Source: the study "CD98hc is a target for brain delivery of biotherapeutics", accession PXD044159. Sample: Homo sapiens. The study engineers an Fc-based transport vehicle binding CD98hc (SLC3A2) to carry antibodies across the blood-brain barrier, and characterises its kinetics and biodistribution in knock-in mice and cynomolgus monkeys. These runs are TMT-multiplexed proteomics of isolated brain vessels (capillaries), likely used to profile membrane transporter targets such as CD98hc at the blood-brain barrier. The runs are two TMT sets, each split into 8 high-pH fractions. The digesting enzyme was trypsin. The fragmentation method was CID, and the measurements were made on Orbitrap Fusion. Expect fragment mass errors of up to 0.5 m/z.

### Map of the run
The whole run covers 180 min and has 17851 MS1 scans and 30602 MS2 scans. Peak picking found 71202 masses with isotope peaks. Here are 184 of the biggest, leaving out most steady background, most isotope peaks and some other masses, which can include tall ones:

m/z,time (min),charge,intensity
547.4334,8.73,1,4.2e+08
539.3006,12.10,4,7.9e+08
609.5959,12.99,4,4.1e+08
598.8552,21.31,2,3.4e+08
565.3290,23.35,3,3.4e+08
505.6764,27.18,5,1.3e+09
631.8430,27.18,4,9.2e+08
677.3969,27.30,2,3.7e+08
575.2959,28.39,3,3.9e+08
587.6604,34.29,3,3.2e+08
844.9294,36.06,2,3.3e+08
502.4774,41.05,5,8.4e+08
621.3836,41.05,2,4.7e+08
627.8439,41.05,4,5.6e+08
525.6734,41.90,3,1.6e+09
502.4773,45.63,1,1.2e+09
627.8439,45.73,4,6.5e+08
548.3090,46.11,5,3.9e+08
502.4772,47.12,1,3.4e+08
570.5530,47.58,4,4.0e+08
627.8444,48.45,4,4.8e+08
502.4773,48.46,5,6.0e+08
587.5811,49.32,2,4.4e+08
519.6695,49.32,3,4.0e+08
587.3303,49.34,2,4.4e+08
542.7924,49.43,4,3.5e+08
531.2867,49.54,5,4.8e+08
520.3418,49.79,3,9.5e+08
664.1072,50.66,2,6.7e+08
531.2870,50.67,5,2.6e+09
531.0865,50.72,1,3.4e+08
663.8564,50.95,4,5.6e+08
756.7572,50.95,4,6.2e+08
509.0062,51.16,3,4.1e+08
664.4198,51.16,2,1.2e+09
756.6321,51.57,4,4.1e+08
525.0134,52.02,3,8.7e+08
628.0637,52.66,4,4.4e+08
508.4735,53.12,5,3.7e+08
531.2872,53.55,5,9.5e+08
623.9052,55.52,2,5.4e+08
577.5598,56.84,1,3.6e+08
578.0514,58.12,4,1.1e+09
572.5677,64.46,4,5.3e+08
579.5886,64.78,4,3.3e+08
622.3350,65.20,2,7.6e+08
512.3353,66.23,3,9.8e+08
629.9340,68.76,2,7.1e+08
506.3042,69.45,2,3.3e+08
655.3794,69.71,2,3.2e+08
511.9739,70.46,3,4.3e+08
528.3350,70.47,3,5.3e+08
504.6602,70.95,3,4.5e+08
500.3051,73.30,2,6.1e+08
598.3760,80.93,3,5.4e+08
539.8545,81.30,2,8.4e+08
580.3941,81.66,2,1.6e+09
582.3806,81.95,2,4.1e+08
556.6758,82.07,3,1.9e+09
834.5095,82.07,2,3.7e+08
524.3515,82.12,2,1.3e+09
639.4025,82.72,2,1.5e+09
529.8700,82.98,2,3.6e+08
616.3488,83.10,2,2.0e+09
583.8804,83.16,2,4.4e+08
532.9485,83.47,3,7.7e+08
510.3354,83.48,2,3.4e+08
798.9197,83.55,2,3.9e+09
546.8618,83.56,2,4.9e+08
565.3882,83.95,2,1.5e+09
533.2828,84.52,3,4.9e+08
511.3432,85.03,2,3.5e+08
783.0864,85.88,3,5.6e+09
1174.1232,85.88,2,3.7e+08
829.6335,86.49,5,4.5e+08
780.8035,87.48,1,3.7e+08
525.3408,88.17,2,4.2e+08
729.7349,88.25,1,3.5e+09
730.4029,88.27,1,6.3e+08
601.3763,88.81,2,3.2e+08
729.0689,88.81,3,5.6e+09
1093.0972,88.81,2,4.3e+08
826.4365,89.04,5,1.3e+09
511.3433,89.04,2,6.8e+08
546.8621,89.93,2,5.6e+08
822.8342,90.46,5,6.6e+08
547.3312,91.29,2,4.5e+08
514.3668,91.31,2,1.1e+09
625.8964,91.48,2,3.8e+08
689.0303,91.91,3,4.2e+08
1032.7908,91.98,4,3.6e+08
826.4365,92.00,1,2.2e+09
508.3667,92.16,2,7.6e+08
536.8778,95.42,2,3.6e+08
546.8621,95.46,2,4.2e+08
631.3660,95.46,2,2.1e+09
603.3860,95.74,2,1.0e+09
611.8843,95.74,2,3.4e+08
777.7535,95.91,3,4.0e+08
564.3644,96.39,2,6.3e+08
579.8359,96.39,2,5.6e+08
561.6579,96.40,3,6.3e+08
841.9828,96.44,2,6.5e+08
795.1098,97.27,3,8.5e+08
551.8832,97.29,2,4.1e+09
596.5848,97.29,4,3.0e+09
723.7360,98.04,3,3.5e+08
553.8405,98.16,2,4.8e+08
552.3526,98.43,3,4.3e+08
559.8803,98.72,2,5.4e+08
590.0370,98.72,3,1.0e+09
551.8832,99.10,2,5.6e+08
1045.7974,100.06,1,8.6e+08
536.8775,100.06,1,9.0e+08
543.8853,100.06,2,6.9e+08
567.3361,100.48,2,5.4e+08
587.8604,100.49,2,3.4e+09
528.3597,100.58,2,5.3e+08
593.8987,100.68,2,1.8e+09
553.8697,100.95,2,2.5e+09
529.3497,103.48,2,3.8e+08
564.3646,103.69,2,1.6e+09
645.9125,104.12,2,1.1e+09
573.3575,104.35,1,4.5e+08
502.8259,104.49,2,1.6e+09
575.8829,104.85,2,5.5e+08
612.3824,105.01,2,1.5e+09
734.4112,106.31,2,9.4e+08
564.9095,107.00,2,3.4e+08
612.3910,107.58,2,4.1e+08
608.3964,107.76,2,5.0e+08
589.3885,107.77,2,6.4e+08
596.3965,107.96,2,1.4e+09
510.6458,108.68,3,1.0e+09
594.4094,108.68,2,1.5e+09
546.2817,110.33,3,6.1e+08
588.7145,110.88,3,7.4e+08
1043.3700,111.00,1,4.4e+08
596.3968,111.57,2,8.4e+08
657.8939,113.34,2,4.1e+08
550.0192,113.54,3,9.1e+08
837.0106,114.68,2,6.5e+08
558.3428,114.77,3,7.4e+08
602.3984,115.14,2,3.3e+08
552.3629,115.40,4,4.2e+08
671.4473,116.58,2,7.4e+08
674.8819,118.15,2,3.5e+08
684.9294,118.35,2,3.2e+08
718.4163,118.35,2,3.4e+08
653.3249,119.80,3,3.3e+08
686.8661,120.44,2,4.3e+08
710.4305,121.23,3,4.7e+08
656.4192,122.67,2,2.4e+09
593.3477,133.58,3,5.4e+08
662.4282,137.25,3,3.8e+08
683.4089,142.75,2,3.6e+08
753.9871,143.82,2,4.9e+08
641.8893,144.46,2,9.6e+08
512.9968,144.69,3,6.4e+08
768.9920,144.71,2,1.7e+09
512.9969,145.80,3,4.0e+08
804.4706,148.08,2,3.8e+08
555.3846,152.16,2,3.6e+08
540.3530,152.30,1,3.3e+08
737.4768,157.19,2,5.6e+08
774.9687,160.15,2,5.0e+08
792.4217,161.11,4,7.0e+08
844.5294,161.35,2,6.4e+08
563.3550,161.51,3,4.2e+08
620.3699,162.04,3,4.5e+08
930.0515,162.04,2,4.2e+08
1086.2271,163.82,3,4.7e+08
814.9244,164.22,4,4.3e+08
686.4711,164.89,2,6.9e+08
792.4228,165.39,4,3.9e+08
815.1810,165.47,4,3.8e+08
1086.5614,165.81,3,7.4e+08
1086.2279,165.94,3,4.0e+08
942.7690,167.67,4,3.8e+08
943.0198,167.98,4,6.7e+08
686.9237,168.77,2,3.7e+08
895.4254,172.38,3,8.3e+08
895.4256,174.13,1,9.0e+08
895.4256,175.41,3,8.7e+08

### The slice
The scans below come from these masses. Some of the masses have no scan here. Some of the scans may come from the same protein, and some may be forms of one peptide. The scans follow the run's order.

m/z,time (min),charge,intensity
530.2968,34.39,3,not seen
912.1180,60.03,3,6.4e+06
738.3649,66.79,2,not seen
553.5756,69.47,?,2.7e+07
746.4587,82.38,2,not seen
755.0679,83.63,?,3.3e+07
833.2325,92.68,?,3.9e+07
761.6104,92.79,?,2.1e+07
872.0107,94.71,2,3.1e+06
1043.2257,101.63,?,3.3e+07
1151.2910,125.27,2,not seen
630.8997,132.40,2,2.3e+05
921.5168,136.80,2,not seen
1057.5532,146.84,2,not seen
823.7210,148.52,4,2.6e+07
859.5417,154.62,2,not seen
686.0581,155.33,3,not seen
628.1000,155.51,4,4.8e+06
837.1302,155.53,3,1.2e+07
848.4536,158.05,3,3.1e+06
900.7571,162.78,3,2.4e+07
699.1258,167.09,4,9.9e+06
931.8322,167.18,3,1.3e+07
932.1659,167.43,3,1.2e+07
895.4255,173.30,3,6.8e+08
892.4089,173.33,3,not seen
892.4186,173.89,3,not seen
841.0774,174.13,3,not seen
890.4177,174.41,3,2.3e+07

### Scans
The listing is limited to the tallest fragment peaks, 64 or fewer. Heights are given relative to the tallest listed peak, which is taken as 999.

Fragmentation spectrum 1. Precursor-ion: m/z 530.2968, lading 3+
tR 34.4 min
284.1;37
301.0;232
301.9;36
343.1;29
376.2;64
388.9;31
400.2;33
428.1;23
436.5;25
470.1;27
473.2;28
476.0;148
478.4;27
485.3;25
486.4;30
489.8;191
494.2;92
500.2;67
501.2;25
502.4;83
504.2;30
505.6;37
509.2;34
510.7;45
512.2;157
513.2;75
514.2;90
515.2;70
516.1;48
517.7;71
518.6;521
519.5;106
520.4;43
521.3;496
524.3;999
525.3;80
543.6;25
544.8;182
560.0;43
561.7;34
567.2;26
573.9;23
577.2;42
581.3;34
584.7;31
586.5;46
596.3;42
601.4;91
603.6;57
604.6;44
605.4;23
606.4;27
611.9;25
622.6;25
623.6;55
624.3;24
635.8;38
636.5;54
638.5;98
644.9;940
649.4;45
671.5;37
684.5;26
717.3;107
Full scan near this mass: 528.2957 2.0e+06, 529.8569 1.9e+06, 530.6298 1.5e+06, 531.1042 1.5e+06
Peptide: YHSLTGGRPFPK(+229.16)
Confidence: very strong
Marked peaks:
524.3 → precursor-H2O+++
644.9 → y10++
301.0 → b2
544.8 → y8++
476.0 → y11+++ or b9-H2O++
717.3 → y4
494.2 → y7++
601.4 → y9++
376.2 → y1

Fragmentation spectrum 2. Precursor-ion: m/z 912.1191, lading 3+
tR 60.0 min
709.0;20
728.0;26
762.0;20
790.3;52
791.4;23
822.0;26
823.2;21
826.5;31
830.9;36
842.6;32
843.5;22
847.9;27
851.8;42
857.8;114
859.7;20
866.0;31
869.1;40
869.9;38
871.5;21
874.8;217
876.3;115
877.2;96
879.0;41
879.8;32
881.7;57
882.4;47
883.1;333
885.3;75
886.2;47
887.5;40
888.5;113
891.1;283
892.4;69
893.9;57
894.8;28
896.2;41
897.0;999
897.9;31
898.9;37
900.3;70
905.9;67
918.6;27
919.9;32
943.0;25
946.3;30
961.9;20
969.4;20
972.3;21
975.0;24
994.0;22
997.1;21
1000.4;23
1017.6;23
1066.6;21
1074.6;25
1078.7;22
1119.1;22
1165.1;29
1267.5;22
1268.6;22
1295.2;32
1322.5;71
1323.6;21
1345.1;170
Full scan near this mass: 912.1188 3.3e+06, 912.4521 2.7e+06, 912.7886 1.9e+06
Peptide: unassigned

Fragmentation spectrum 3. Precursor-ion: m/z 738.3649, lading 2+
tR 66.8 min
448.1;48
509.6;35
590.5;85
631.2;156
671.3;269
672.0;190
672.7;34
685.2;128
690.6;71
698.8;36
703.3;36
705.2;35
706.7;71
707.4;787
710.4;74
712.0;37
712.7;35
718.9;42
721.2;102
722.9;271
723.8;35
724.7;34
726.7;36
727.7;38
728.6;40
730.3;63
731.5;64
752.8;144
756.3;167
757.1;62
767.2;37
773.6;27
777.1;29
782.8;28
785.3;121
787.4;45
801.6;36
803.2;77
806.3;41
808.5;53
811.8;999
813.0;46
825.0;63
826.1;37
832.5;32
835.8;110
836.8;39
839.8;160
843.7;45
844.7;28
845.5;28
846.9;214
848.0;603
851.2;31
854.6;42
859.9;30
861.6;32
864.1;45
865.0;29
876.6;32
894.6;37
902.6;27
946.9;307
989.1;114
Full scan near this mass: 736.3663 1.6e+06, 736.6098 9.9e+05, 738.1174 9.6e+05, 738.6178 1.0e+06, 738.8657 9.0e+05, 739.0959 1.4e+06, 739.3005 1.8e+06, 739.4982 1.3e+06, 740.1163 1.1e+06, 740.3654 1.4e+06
Peptide: no peptide assigned

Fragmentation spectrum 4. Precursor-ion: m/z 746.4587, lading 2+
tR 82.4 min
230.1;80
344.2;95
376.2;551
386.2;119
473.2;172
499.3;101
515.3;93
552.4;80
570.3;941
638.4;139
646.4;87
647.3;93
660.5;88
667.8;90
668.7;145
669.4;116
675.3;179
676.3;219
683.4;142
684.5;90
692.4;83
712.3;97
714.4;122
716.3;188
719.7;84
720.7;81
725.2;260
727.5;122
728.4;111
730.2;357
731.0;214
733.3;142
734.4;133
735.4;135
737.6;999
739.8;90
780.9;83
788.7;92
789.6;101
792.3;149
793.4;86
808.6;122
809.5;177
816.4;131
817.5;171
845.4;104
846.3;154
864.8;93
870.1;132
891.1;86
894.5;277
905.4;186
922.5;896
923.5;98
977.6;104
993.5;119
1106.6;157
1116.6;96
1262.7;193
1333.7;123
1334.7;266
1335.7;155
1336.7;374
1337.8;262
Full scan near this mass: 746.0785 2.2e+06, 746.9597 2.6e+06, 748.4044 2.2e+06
Peptide: (+229.16)-REFFLPPK(+229.16)
Confidence: very strong
Marked peaks:
737.6 → precursor-H2O++
570.3 → y3
922.5 → b5
376.2 → y1
905.4 → b5-NH3
809.5 → b4
473.2 → y2
1106.6 → y7
792.3 → b4-NH3
683.4 → y4
386.2 → b1
977.6 → y6
923.5 → b5 M+1
1116.6 → b7
515.3 → b2
793.4 → b4-NH3 M+1
552.4 → y3-H2O

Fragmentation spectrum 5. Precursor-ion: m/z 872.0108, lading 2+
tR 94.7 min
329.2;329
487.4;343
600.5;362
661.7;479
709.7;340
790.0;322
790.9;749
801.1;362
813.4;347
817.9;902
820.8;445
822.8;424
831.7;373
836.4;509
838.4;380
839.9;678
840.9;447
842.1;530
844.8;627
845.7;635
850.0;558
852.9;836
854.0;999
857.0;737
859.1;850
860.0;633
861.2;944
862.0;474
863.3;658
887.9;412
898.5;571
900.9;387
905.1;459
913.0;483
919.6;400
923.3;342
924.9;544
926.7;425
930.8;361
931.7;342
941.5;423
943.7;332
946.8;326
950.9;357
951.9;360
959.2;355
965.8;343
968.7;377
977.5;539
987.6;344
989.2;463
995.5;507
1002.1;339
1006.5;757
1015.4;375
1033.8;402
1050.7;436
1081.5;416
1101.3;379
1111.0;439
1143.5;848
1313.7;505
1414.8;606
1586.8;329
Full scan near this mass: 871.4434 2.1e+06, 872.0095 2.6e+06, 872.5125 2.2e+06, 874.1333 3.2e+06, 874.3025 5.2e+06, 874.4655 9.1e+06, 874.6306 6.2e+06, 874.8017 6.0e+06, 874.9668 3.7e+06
Peptide: (+229.16)-VTGLHSGTLQVFVR
Confidence: very strong
Marked peaks:
1143.5 → y10
1006.5 → y9
863.3 → precursor-H2O++
1414.8 → y13
1313.7 → y12
919.6 → y8
600.5 → b4
487.4 → b3
329.2 → b1

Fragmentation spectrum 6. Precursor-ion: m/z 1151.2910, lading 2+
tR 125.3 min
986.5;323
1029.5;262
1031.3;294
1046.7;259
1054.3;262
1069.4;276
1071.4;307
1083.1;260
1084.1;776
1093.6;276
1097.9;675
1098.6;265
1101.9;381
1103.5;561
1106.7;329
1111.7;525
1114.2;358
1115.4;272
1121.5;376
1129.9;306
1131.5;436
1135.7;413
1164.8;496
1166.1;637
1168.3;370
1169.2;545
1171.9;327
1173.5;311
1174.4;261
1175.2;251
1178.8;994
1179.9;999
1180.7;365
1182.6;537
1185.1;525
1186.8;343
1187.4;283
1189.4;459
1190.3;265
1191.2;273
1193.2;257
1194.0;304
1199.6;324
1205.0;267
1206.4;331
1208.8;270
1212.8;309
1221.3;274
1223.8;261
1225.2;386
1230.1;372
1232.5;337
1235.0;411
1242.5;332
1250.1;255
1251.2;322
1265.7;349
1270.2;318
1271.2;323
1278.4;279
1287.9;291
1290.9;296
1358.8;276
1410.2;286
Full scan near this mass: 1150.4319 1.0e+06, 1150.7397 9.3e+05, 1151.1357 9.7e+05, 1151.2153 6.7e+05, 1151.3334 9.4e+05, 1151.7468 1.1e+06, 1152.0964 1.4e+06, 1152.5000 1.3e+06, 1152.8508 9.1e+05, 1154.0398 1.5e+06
Peptide: unknown

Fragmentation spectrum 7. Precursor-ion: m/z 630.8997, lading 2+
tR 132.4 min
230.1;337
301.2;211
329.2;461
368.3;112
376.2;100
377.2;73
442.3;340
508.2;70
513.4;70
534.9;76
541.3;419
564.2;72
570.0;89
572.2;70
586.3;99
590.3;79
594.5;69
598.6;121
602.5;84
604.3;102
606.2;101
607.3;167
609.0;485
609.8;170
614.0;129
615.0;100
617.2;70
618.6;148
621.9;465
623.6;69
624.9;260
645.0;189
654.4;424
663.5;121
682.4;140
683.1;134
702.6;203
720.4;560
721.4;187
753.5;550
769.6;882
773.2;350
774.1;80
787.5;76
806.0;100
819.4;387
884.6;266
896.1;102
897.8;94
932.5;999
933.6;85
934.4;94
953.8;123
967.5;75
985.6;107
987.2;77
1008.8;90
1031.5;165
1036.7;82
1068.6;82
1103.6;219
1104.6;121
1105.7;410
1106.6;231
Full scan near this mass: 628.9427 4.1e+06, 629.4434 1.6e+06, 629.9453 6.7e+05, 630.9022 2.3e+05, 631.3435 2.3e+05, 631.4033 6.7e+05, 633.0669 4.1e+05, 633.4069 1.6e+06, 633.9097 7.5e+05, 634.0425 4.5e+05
Peptide: (+229.16)-VLVIVMTTR
Confidence: very strong
Marked peaks:
932.5 → y8
720.4 → y6
753.5 → b5
621.9 → precursor-H2O++
329.2 → b1
654.4 → b4
541.3 → b3
819.4 → y7
442.3 → b2
884.6 → b6
301.2 → a1
721.4 → y6 M+1
607.3 → y5
985.6 → b7
933.6 → y8 M+1
1068.6 → b8-H2O
590.3 → y5-NH3
967.5 → b7-H2O
377.2 → y3
508.2 → y4
513.4 → a3

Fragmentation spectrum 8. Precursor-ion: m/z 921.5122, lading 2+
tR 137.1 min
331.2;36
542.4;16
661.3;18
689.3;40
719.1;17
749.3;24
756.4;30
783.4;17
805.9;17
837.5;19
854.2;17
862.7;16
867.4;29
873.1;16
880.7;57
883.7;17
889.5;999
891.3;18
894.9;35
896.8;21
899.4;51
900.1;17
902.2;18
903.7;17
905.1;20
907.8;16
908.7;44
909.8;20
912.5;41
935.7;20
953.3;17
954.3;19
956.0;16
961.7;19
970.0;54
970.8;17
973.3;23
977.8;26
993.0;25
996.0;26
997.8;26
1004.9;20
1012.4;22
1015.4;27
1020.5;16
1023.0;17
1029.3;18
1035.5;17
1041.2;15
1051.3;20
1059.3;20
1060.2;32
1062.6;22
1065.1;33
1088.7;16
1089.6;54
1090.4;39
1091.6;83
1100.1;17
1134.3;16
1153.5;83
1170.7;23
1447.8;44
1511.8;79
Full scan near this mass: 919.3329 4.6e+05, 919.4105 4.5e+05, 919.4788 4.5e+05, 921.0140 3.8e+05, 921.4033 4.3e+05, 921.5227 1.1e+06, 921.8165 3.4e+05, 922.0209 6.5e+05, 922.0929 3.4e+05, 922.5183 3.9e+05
Peptide: (+229.16)-TPNFPSSVLFM(+15.99)K(+229.16)
Confidence: strong
Marked peaks:
1153.5 → y8
1511.8 → y11
912.5 → precursor-H2O++
689.3 → b4
331.2 → b1
756.4 → y11++
783.4 → y4

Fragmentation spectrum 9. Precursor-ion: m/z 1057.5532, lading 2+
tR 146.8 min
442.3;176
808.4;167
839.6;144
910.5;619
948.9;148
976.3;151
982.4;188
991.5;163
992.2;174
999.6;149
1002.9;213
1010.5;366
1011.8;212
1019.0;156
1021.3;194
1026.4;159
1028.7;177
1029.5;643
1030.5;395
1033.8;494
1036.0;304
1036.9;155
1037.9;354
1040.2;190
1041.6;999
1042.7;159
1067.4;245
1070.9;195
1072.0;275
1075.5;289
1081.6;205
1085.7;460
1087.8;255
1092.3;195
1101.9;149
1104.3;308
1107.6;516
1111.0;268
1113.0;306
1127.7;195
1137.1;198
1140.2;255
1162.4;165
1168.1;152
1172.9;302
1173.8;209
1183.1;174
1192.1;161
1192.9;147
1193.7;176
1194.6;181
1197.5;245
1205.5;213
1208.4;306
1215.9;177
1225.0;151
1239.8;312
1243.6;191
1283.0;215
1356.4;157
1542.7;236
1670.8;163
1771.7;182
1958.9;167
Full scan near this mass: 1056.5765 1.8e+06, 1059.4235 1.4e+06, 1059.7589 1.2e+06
Peptide: (+229.16)-LTQGC(+57.02)MLC(+57.02)LGQSTFLR
Confidence: strong
Marked peaks:
1033.8 → b7
1542.7 → y13
1081.6 → y9
1771.7 → y15
1194.6 → y10
1193.7 → b8
808.4 → y7
1670.8 → y14

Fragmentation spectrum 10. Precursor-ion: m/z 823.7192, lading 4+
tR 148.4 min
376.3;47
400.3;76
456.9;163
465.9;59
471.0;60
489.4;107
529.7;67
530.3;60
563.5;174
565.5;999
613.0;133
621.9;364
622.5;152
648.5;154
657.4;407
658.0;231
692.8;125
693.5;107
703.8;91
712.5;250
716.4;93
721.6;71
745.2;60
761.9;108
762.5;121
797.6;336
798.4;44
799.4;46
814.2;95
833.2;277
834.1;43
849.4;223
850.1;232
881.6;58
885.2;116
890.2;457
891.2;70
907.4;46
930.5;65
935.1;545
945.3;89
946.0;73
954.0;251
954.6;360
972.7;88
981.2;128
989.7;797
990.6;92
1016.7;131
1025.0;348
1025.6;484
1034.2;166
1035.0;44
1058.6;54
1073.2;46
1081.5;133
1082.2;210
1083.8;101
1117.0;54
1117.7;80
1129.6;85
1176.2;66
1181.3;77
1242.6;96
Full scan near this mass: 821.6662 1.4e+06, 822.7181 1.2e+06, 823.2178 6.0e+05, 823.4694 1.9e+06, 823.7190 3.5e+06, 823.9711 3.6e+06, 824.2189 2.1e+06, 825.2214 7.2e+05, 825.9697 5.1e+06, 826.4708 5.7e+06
Peptide: (+229.16)-QTASVTLQAIAAQNAAVQAVNAHSNILK(+229.16) selected as M+1
Confidence: moderate
Runners-up: (+229.16)-QTASVTLQAIAAQN(+0.98)AAVQAVNAHSNILK(+229.16) - very weak; (+229.16)-QTASVTLQAIAAQ(+0.98)NAAVQAVNAHSNILK(+229.16) - very weak
Marked peaks, taking the likeliest candidate:
565.5 → b9++
989.7 → y17++
890.2 → y15++
657.4 → b11++
621.9 → b10++
1025.0 → y18++
797.6 → y13++
833.2 → y14++
954.0 → y16++
712.5 → y11++
849.4 → b15++
563.5 → y8++
1034.2 → b19++
613.0 → y9++
1081.5 → y19++
885.2 → b16++
761.9 → y12++
489.4 → y2
1083.8 → b20++
1242.6 → b10
814.2 → b14++
716.4 → y4 or b5
1129.6 → b9
1181.3 → y21++
721.6 → y19+++
1176.2 → b22++
930.5 → b7
530.3 → b3
745.2 → y20+++
471.0 → y6++
1058.6 → b8
1117.0 → y20++
376.3 → y1
799.4 → b6-H2O

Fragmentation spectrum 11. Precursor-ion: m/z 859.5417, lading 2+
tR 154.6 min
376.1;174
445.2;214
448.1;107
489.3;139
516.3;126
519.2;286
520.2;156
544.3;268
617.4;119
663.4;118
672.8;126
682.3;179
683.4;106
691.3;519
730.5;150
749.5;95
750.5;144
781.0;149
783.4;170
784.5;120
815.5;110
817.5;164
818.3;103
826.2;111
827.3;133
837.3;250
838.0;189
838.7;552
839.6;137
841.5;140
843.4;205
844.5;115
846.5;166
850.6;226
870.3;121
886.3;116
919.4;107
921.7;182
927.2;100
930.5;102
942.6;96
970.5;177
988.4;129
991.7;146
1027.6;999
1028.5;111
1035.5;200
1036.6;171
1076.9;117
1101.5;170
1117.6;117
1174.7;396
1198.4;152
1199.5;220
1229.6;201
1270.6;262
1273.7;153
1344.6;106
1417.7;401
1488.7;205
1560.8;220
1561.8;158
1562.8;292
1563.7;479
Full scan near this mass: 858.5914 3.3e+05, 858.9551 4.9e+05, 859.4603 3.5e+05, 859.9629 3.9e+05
Peptide: (+229.16)-SQVFPLSLQLK(+229.16)
Confidence: strong
Marked peaks:
1027.6 → y7
691.3 → b4
1174.7 → y8
544.3 → b3
850.6 → precursor-H2O++
445.2 → b2
1229.6 → b9
970.5 → b7-H2O
376.1 → y1
1101.5 → b8
817.5 → y5
1273.7 → y9
730.5 → y4
489.3 → y2
988.4 → b7
516.3 → a3
617.4 → y3
663.4 → a4
1028.5 → y7 M+1
930.5 → y6

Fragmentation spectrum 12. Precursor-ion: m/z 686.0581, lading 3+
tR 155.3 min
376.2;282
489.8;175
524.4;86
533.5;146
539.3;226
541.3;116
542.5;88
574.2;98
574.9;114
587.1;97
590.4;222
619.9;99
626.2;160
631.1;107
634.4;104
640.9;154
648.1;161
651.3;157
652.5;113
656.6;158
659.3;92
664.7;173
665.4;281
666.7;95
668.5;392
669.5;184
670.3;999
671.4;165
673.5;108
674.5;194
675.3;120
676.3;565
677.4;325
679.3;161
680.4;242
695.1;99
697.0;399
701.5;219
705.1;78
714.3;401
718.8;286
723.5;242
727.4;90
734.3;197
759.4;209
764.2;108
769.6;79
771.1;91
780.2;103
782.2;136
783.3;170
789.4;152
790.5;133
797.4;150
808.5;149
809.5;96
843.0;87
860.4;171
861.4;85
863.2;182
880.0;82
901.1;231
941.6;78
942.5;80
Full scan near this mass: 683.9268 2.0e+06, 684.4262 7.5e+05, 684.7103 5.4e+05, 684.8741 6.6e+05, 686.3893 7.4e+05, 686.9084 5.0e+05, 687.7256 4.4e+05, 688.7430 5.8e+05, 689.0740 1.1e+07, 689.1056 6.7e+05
Peptide: (+229.16)-LVVPGLLGSMALSNHYR
Confidence: very strong
Marked peaks:
676.3 → y5
677.4 → y5 M+1
860.4 → y7
789.4 → y6
808.5 → b6
533.5 → b9++
541.3 → b3
634.4 → b11++
809.5 → b6 M+1
861.4 → y7 M+1
941.6 → b16++

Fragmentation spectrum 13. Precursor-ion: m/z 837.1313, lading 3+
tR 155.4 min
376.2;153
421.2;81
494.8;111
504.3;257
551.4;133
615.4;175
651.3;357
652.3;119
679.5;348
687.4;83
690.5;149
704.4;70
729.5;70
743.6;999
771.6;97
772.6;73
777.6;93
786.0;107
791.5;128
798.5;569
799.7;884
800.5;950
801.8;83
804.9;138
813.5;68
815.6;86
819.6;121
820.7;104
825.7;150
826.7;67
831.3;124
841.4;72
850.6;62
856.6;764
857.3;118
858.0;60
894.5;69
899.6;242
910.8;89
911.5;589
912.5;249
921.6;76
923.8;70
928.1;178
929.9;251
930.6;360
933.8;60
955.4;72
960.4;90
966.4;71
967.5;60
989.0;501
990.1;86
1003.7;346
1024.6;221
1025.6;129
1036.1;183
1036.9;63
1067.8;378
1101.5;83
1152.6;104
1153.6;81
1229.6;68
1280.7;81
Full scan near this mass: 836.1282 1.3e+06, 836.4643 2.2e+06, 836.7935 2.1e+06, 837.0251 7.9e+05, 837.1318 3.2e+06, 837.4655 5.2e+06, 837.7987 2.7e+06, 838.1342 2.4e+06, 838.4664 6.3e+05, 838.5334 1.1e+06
Peptide: (+229.16)-SQMQHFLQQQIIFFQK(+229.16)
Confidence: very strong
Marked peaks:
743.6 → b10++
799.7 → b11++
856.6 → b12++
911.5 → y5
798.5 → y4
1067.8 → b15++
651.3 → y3
679.5 → b9++
1003.7 → b14++
504.3 → y2
929.9 → b13++
912.5 → y5 M+1
1024.6 → y6
615.4 → b8++
376.2 → y1
551.4 → b7++
1025.6 → y6 M+1
831.3 → precursor-H2O+++
652.3 → y3 M+1
494.8 → b6++
1152.6 → y7
1101.5 → b7
421.2 → b5++
1153.6 → y7 M+1
1280.7 → y8
841.4 → b5
704.4 → b4
1229.6 → b8

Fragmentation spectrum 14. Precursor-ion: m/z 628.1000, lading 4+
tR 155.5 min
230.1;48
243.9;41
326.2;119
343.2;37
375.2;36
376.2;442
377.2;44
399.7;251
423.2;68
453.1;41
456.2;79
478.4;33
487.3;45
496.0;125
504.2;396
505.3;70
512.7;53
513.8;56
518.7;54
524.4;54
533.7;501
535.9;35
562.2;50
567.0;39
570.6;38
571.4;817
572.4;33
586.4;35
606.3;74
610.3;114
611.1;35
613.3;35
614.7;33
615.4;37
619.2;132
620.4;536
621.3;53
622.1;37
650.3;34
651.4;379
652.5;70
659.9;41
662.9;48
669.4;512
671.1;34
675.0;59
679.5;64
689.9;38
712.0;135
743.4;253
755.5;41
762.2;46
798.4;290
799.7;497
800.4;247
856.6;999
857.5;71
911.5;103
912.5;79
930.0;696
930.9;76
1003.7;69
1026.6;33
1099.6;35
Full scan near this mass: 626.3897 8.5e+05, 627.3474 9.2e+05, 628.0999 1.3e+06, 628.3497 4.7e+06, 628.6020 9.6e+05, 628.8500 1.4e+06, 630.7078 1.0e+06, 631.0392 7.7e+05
The same neutral mass as scan 13, at another charge and at about the same time. Recurring here: that scan's b11++, b12++, b13++, y1, y2, y3, y4 and y5.
Peptide: (+229.16)-SQMQHFLQQQIIFFQK(+229.16)
Confidence: very strong
Marked peaks:
856.6 → b12++
930.0 → b13++
799.7 → b11++
376.2 → y1
504.2 → y2
651.4 → y3
798.4 → y4
743.4 → b10++
399.7 → y4++
326.2 → y3++
911.5 → y5
456.2 → y5++
652.5 → y3 M+1
505.3 → y2 M+1
679.5 → b9++
512.7 → y6++
377.2 → y1 M+1
615.4 → b8++

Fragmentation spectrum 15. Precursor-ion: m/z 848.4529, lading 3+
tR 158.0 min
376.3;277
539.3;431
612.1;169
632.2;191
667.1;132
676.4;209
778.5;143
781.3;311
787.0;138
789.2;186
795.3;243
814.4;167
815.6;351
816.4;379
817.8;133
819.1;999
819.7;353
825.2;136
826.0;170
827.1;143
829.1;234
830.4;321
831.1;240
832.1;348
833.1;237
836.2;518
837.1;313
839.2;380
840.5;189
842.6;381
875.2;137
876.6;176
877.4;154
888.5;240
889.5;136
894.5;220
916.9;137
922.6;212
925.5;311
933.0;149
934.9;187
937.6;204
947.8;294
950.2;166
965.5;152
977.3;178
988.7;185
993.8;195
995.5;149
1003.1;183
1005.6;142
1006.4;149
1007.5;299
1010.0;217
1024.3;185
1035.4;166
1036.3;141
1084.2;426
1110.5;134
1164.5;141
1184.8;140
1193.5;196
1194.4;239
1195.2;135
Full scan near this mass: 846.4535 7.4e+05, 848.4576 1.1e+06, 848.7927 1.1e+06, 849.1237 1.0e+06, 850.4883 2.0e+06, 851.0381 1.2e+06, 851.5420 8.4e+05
Peptide: (+229.16)-FGFLTVTN(+0.98)LGVENMNHYK(+229.16)
Confidence: strong
Marked peaks:
539.3 → y2
1084.2 → y17++
842.6 → precursor-H2O+++
925.5 → y14++
376.3 → y1
795.3 → b5
894.5 → b6
676.4 → y3
1003.1 → b16++
1035.4 → y6
995.5 → b7
1164.5 → y7
875.2 → y13++
1110.5 → b8

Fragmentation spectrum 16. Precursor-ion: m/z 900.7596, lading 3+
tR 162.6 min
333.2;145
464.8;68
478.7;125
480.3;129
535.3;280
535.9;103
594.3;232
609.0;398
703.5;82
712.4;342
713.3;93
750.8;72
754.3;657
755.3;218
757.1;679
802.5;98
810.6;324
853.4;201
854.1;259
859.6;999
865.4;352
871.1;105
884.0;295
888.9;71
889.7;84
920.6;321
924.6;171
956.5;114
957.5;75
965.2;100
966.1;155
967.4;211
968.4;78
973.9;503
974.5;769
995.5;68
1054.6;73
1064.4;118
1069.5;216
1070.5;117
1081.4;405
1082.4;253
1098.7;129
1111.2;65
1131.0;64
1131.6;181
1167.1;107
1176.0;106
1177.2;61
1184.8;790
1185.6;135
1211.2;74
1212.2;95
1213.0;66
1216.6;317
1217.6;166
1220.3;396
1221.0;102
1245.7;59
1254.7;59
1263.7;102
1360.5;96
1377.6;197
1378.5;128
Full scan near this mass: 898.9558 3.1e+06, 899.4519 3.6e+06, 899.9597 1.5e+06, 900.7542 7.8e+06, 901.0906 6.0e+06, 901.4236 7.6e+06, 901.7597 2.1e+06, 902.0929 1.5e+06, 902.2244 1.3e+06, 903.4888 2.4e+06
Peptide: no peptide assigned

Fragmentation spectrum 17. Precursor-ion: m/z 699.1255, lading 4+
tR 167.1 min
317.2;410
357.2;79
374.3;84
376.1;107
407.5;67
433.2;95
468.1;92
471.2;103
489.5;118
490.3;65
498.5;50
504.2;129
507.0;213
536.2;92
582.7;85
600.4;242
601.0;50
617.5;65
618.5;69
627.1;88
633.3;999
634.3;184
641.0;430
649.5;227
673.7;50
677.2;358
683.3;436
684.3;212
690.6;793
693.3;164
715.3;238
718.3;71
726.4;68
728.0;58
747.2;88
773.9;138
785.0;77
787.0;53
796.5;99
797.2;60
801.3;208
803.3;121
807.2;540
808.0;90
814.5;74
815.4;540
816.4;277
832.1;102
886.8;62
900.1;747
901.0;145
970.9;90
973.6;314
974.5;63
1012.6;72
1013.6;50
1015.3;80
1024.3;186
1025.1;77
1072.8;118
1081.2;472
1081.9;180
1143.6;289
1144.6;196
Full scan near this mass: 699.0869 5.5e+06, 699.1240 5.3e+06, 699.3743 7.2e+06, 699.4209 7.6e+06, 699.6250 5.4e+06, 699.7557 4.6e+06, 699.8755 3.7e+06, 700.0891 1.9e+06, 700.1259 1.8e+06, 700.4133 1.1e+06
Peptide: (+229.16)-LDLPNRPETSFLWFTNPC(+57.02)K(+229.16)
Confidence: very strong
Marked peaks:
633.3 → y3
900.1 → b13++
815.4 → y11++
807.2 → b12++
1081.2 → b16++
317.2 → y3++
677.2 → b10++
973.6 → b14++
1024.3 → b15++
634.3 → y3 M+1
376.1 → y1
536.2 → y2
747.2 → y4
374.3 → y4++
498.5 → y6++

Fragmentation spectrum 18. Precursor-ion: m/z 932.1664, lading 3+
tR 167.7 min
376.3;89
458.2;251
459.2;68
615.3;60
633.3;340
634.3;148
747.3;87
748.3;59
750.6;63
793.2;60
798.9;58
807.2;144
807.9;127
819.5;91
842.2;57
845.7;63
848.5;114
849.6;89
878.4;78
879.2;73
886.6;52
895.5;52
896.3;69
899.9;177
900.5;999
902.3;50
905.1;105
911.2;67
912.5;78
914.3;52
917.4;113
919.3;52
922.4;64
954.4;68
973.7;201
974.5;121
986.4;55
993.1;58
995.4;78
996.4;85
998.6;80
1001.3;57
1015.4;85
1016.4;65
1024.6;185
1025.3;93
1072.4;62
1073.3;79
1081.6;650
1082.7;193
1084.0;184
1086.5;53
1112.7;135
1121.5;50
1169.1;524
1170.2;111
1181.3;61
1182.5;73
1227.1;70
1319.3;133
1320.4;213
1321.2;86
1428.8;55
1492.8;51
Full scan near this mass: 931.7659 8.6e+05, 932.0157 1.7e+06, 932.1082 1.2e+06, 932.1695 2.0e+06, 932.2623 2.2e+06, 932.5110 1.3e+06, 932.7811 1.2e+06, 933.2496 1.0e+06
Against scan 17, this peptide measures about 1.00 Da heavier. Recurring here: that scan's b13++, b15++, b16++, y1, y3 and y4.
Peptide: (+229.16)-LDLPN(+0.98)RPETSFLWFTNPC(+57.02)K(+229.16)
Confidence: strong
Marked peaks:
900.5 → b13++
1081.6 → b16++
1169.1 → y17++
633.3 → y3
458.2 → b2
1024.6 → b15++
634.3 → y3 M+1
1112.7 → y16++
848.5 → y5
376.3 → y1
747.3 → y4
995.4 → y6
459.2 → b2 M+1
922.4 → b6-NH3
615.3 → y3-H2O

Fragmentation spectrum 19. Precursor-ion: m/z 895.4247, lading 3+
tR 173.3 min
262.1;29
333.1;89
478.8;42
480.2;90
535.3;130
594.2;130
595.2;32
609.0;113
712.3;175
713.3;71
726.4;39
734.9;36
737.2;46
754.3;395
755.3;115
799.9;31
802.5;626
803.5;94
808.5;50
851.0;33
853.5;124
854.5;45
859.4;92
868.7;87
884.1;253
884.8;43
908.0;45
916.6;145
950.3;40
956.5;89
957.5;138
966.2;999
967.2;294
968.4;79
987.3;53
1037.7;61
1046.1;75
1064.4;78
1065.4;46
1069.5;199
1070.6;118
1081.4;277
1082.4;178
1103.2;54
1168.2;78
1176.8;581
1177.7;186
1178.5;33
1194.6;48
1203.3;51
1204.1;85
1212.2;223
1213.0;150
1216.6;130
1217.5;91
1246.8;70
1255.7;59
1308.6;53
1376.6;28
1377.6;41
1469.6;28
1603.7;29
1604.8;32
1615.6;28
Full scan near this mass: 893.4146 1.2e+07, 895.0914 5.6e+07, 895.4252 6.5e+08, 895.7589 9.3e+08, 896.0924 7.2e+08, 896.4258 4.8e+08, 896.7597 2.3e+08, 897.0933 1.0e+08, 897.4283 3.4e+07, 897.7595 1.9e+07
Peptide: (+229.16)-FSTM(+15.99)PFLFC(+57.02)NINNVC(+57.02)NFASR
Confidence: very strong
Marked peaks:
966.2 → b14++
802.5 → b11++
1176.8 → b17++
754.3 → y6
1081.4 → y9
1212.2 → b18++
1069.5 → b7
1082.4 → y9 M+1
712.3 → b4
916.6 → b13++
535.3 → b7++
594.2 → y5
1216.6 → b8
853.5 → y7
1070.6 → b7 M+1
755.3 → y6 M+1
609.0 → b8++
859.4 → b12++
1217.5 → b8 M+1
480.2 → y4
333.1 → y3
956.5 → b6
1064.4 → y9-NH3
1046.1 → b15++
713.3 → b4 M+1
1255.7 → b19++
1103.2 → b16++
1308.6 → y11
808.5 → y13++
1194.6 → y10
1065.4 → y9-NH3 M+1
854.5 → y7 M+1
950.3 → y8-NH3
734.9 → y12++
595.2 → y5 M+1
1604.8 → b11 M+1
262.1 → y2
1603.7 → b11
1376.6 → b9
1615.6 → y13

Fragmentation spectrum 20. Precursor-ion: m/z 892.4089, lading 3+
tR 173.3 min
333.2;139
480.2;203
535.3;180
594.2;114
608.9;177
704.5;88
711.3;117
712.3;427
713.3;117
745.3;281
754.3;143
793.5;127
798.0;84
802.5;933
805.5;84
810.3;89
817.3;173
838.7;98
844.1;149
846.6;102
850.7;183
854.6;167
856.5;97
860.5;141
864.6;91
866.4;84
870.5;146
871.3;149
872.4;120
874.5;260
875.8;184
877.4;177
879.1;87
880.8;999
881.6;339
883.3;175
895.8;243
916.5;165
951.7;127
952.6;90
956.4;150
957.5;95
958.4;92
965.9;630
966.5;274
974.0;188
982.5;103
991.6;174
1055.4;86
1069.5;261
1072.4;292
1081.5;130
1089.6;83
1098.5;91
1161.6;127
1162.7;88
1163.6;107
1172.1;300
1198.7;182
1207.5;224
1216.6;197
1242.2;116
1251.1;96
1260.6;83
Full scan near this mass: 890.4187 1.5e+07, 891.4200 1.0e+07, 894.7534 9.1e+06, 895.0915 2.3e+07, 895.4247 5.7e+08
Relative to scan 19, this peptide measures about 9.05 Da lighter. The peaks in common include that scan's b7, b8, b11++, b13++, b14++, y3, y4 and y5. Moved by the same mass, divided by the ion's charge: that scan's b16++ to 1098.5, b17++ to 1172.1, b18++ to 1207.5, b19++ to 1251.1, y6 to 745.3.
Peptide: (+229.16)-FSTM(+15.99)PFLFC(+57.02)NINNVC(+47.98)NFASR
Confidence: strong
Marked peaks:
802.5 → b11++
965.9 → b14++
712.3 → b4
1172.1 → b17++
1072.4 → y9
745.3 → y6
1069.5 → b7
1207.5 → b18++
480.2 → y4
1216.6 → b8
916.5 → b13++
956.4 → b6
860.5 → y14++
333.2 → y3
793.5 → b11-H2O++
713.3 → b4 M+1
1242.2 → b19-H2O++
594.2 → y5
982.5 → y16++
1251.1 → b19++
957.5 → b6 M+1
958.4 → y8
1098.5 → b16++
1055.4 → y9-NH3
1089.6 → b16-H2O++

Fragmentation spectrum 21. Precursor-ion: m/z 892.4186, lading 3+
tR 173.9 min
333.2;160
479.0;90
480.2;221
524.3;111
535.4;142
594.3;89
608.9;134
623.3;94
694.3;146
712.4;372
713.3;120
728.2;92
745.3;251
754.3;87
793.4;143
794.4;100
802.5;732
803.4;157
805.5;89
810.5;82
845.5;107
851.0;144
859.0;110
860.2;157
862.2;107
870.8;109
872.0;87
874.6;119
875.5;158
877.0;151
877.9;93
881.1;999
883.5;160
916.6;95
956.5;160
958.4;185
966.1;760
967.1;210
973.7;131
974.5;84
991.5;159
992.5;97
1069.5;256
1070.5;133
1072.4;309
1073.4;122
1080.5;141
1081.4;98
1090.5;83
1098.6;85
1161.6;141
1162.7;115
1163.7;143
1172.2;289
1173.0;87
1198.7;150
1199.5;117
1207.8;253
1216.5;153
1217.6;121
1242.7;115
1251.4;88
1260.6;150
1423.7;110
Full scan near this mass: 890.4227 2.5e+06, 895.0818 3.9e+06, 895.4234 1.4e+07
Same precursor as scan 20. The peaks in common include that scan's b17++, b18++, y3, y4, y5, y6, y8 and y9.
Peptide: (+229.16)-FSTM(+15.99)PFLFC(+57.02)NINNVC(+47.98)NFASR
Confidence: strong
Marked peaks:
966.1 → b14++
802.5 → b11++
712.4 → b4
1072.4 → y9
1172.2 → b17++
1069.5 → b7
1207.8 → b18++
745.3 → y6
480.2 → y4
958.4 → y8
956.5 → b6
333.2 → y3
694.3 → b4-H2O
793.4 → b11-H2O++
1070.5 → b7 M+1
1073.4 → y9 M+1
713.3 → b4 M+1
916.6 → b13++
728.2 → y6-NH3
594.3 → y5
1098.6 → b16++

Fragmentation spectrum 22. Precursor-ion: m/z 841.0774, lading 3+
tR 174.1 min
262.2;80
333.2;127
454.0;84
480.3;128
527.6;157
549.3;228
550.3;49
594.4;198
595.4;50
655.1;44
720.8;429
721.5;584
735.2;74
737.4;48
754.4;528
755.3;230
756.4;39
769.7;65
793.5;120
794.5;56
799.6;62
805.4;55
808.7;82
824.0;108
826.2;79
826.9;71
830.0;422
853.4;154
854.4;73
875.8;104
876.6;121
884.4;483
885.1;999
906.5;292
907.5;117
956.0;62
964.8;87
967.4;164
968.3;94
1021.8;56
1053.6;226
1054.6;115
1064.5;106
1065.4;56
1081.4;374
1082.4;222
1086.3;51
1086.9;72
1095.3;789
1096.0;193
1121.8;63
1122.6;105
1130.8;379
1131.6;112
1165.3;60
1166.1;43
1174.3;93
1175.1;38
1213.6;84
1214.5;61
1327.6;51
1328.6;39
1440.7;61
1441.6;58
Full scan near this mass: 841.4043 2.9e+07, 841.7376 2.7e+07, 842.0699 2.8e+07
Relative to scan 19, the neutral mass is about 163.04 Da lighter. Shared peaks include that scan's y2, y3, y4, y5, y6, y7, y9 and y13++. Shifted by that mass, divided by the ion's charge: that scan's b4 to 549.3 (b3 here), b6 to 793.5 (b5 here), b7 to 906.5 (b6 here), b7++ to 454.0 (b6++ here), b8 to 1053.6 (b7 here).
Peptide: (+229.16)-STMPFLFC(+57.02)NINNVC(+57.02)NFASR
Confidence: very strong
Marked peaks:
1095.3 → b16++
754.4 → y6
884.4 → b13++
720.8 → b10++
1130.8 → b17++
1081.4 → y9
906.5 → b6
755.3 → y6 M+1
549.3 → b3
1053.6 → b7
1082.4 → y9 M+1
594.4 → y5
967.4 → y8
853.4 → y7
480.3 → y4
333.2 → y3
793.5 → b5
907.5 → b6 M+1
1054.6 → b7 M+1
1064.5 → y9-NH3
968.3 → y8 M+1
1174.3 → b18++
964.8 → b14++
1213.6 → b8
454.0 → b6++
808.7 → y13++
262.2 → y2
854.4 → y7 M+1
1214.5 → b8 M+1
1440.7 → b10
1441.6 → b10 M+1
794.5 → b5 M+1
1065.4 → y9-NH3 M+1
1327.6 → b9
595.4 → y5 M+1
550.3 → b3 M+1
737.4 → y6-NH3
1328.6 → b9 M+1

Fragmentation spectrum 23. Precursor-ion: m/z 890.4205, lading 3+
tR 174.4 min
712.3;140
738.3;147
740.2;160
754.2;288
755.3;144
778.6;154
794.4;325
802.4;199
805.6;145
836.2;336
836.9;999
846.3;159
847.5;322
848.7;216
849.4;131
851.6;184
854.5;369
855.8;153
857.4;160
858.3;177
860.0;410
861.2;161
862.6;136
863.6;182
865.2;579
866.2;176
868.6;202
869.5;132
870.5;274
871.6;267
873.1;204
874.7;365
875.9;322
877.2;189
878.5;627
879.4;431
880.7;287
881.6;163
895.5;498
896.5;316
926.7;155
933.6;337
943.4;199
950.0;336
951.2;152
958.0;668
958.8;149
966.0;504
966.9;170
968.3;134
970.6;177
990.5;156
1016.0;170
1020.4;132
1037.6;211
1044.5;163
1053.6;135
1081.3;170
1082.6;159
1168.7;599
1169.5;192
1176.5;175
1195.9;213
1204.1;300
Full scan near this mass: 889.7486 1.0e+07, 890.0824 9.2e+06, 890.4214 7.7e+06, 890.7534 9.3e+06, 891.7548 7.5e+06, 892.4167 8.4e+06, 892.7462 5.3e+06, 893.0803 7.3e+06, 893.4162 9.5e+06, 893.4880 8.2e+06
Peptide: (+229.16)-FSTMPFLFC(+57.02)NINNVC(+57.02)N(+0.98)FASR
Confidence: moderate
Marked peaks:
958.0 → b14++
865.2 → y14++
854.5 → y7
794.4 → b11++
851.6 → b12++
1053.6 → b7
968.3 → y8

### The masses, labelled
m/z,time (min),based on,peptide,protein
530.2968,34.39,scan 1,YHSLTGGRPFPK(+229.16),PHLDB1
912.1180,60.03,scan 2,unknown,-
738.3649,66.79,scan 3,unknown,-
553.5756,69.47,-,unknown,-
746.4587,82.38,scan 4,(+229.16)-REFFLPPK(+229.16),MYOF
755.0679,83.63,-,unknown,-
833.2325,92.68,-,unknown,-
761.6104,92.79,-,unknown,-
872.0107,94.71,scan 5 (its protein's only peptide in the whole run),(+229.16)-VTGLHSGTLQVFVR,NPNT (or a close relative) (rests on one peptide)
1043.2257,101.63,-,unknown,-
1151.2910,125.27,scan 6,unknown,-
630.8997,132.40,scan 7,(+229.16)-VLVIVMTTR,PTPN9
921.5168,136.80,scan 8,(+229.16)-TPNFPSSVLFM(+15.99)K(+229.16),MYOF
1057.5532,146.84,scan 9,(+229.16)-LTQGC(+57.02)MLC(+57.02)LGQSTFLR,PHLDB1
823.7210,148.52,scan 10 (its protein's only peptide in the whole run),(+229.16)-QTASVTLQAIAAQNAAVQAVNAHSNILK(+229.16) selected as M+1 (modification uncertain),IMMT (rests on one peptide)
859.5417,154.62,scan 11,(+229.16)-SQVFPLSLQLK(+229.16),PLXND1
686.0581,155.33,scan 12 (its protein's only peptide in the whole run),(+229.16)-LVVPGLLGSMALSNHYR,FBXO3 (rests on one peptide)
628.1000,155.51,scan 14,(+229.16)-SQMQHFLQQQIIFFQK(+229.16),SNX18
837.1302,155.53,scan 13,(+229.16)-SQMQHFLQQQIIFFQK(+229.16),SNX18
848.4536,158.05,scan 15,(+229.16)-FGFLTVTN(+0.98)LGVENMNHYK(+229.16),PTPN9
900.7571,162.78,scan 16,unknown,-
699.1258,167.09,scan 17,(+229.16)-LDLPNRPETSFLWFTNPC(+57.02)K(+229.16),MYOF
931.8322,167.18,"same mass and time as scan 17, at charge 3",(+229.16)-LDLPNRPETSFLWFTNPC(+57.02)K(+229.16),MYOF
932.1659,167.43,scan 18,(+229.16)-LDLPN(+0.98)RPETSFLWFTNPC(+57.02)K(+229.16),MYOF
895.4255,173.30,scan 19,(+229.16)-FSTM(+15.99)PFLFC(+57.02)NINNVC(+57.02)NFASR,COL4A1
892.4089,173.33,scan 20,(+229.16)-FSTM(+15.99)PFLFC(+57.02)NINNVC(+47.98)NFASR,COL4A1
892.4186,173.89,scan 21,(+229.16)-FSTM(+15.99)PFLFC(+57.02)NINNVC(+47.98)NFASR,COL4A1
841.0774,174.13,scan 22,(+229.16)-STMPFLFC(+57.02)NINNVC(+57.02)NFASR,COL4A1
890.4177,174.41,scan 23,(+229.16)-FSTMPFLFC(+57.02)NINNVC(+57.02)N(+0.98)FASR (uncertain),"COL4A1, if the peptide is right"

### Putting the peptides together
- Scans 1 and 9: 2 peptides of Pleckstrin homology-like domain family B member 1 (PHLDB1, Q86UU1). These scans cover residues 116-131 and 894-905 of its 1377 residues.
- Scans 4, 8, 17 and 18: 3 peptides of Myoferlin (MYOF, Q9NZM1). These scans cover residues 896-903, 1349-1360 and 1996-2014 of its 2061 residues.
- Scans 7 and 15: 2 peptides of Tyrosine-protein phosphatase non-receptor type 9 (PTPN9, P43378). These scans cover residues 395-403 and 426-443 of its 593 residues.
- Scans 19, 20, 21 and 22: 2 peptides of Collagen alpha-1(IV) chain (COL4A1, P02462). These scans cover residues 1497-1516 of its 1669 residues. Scan 23 may belong here too.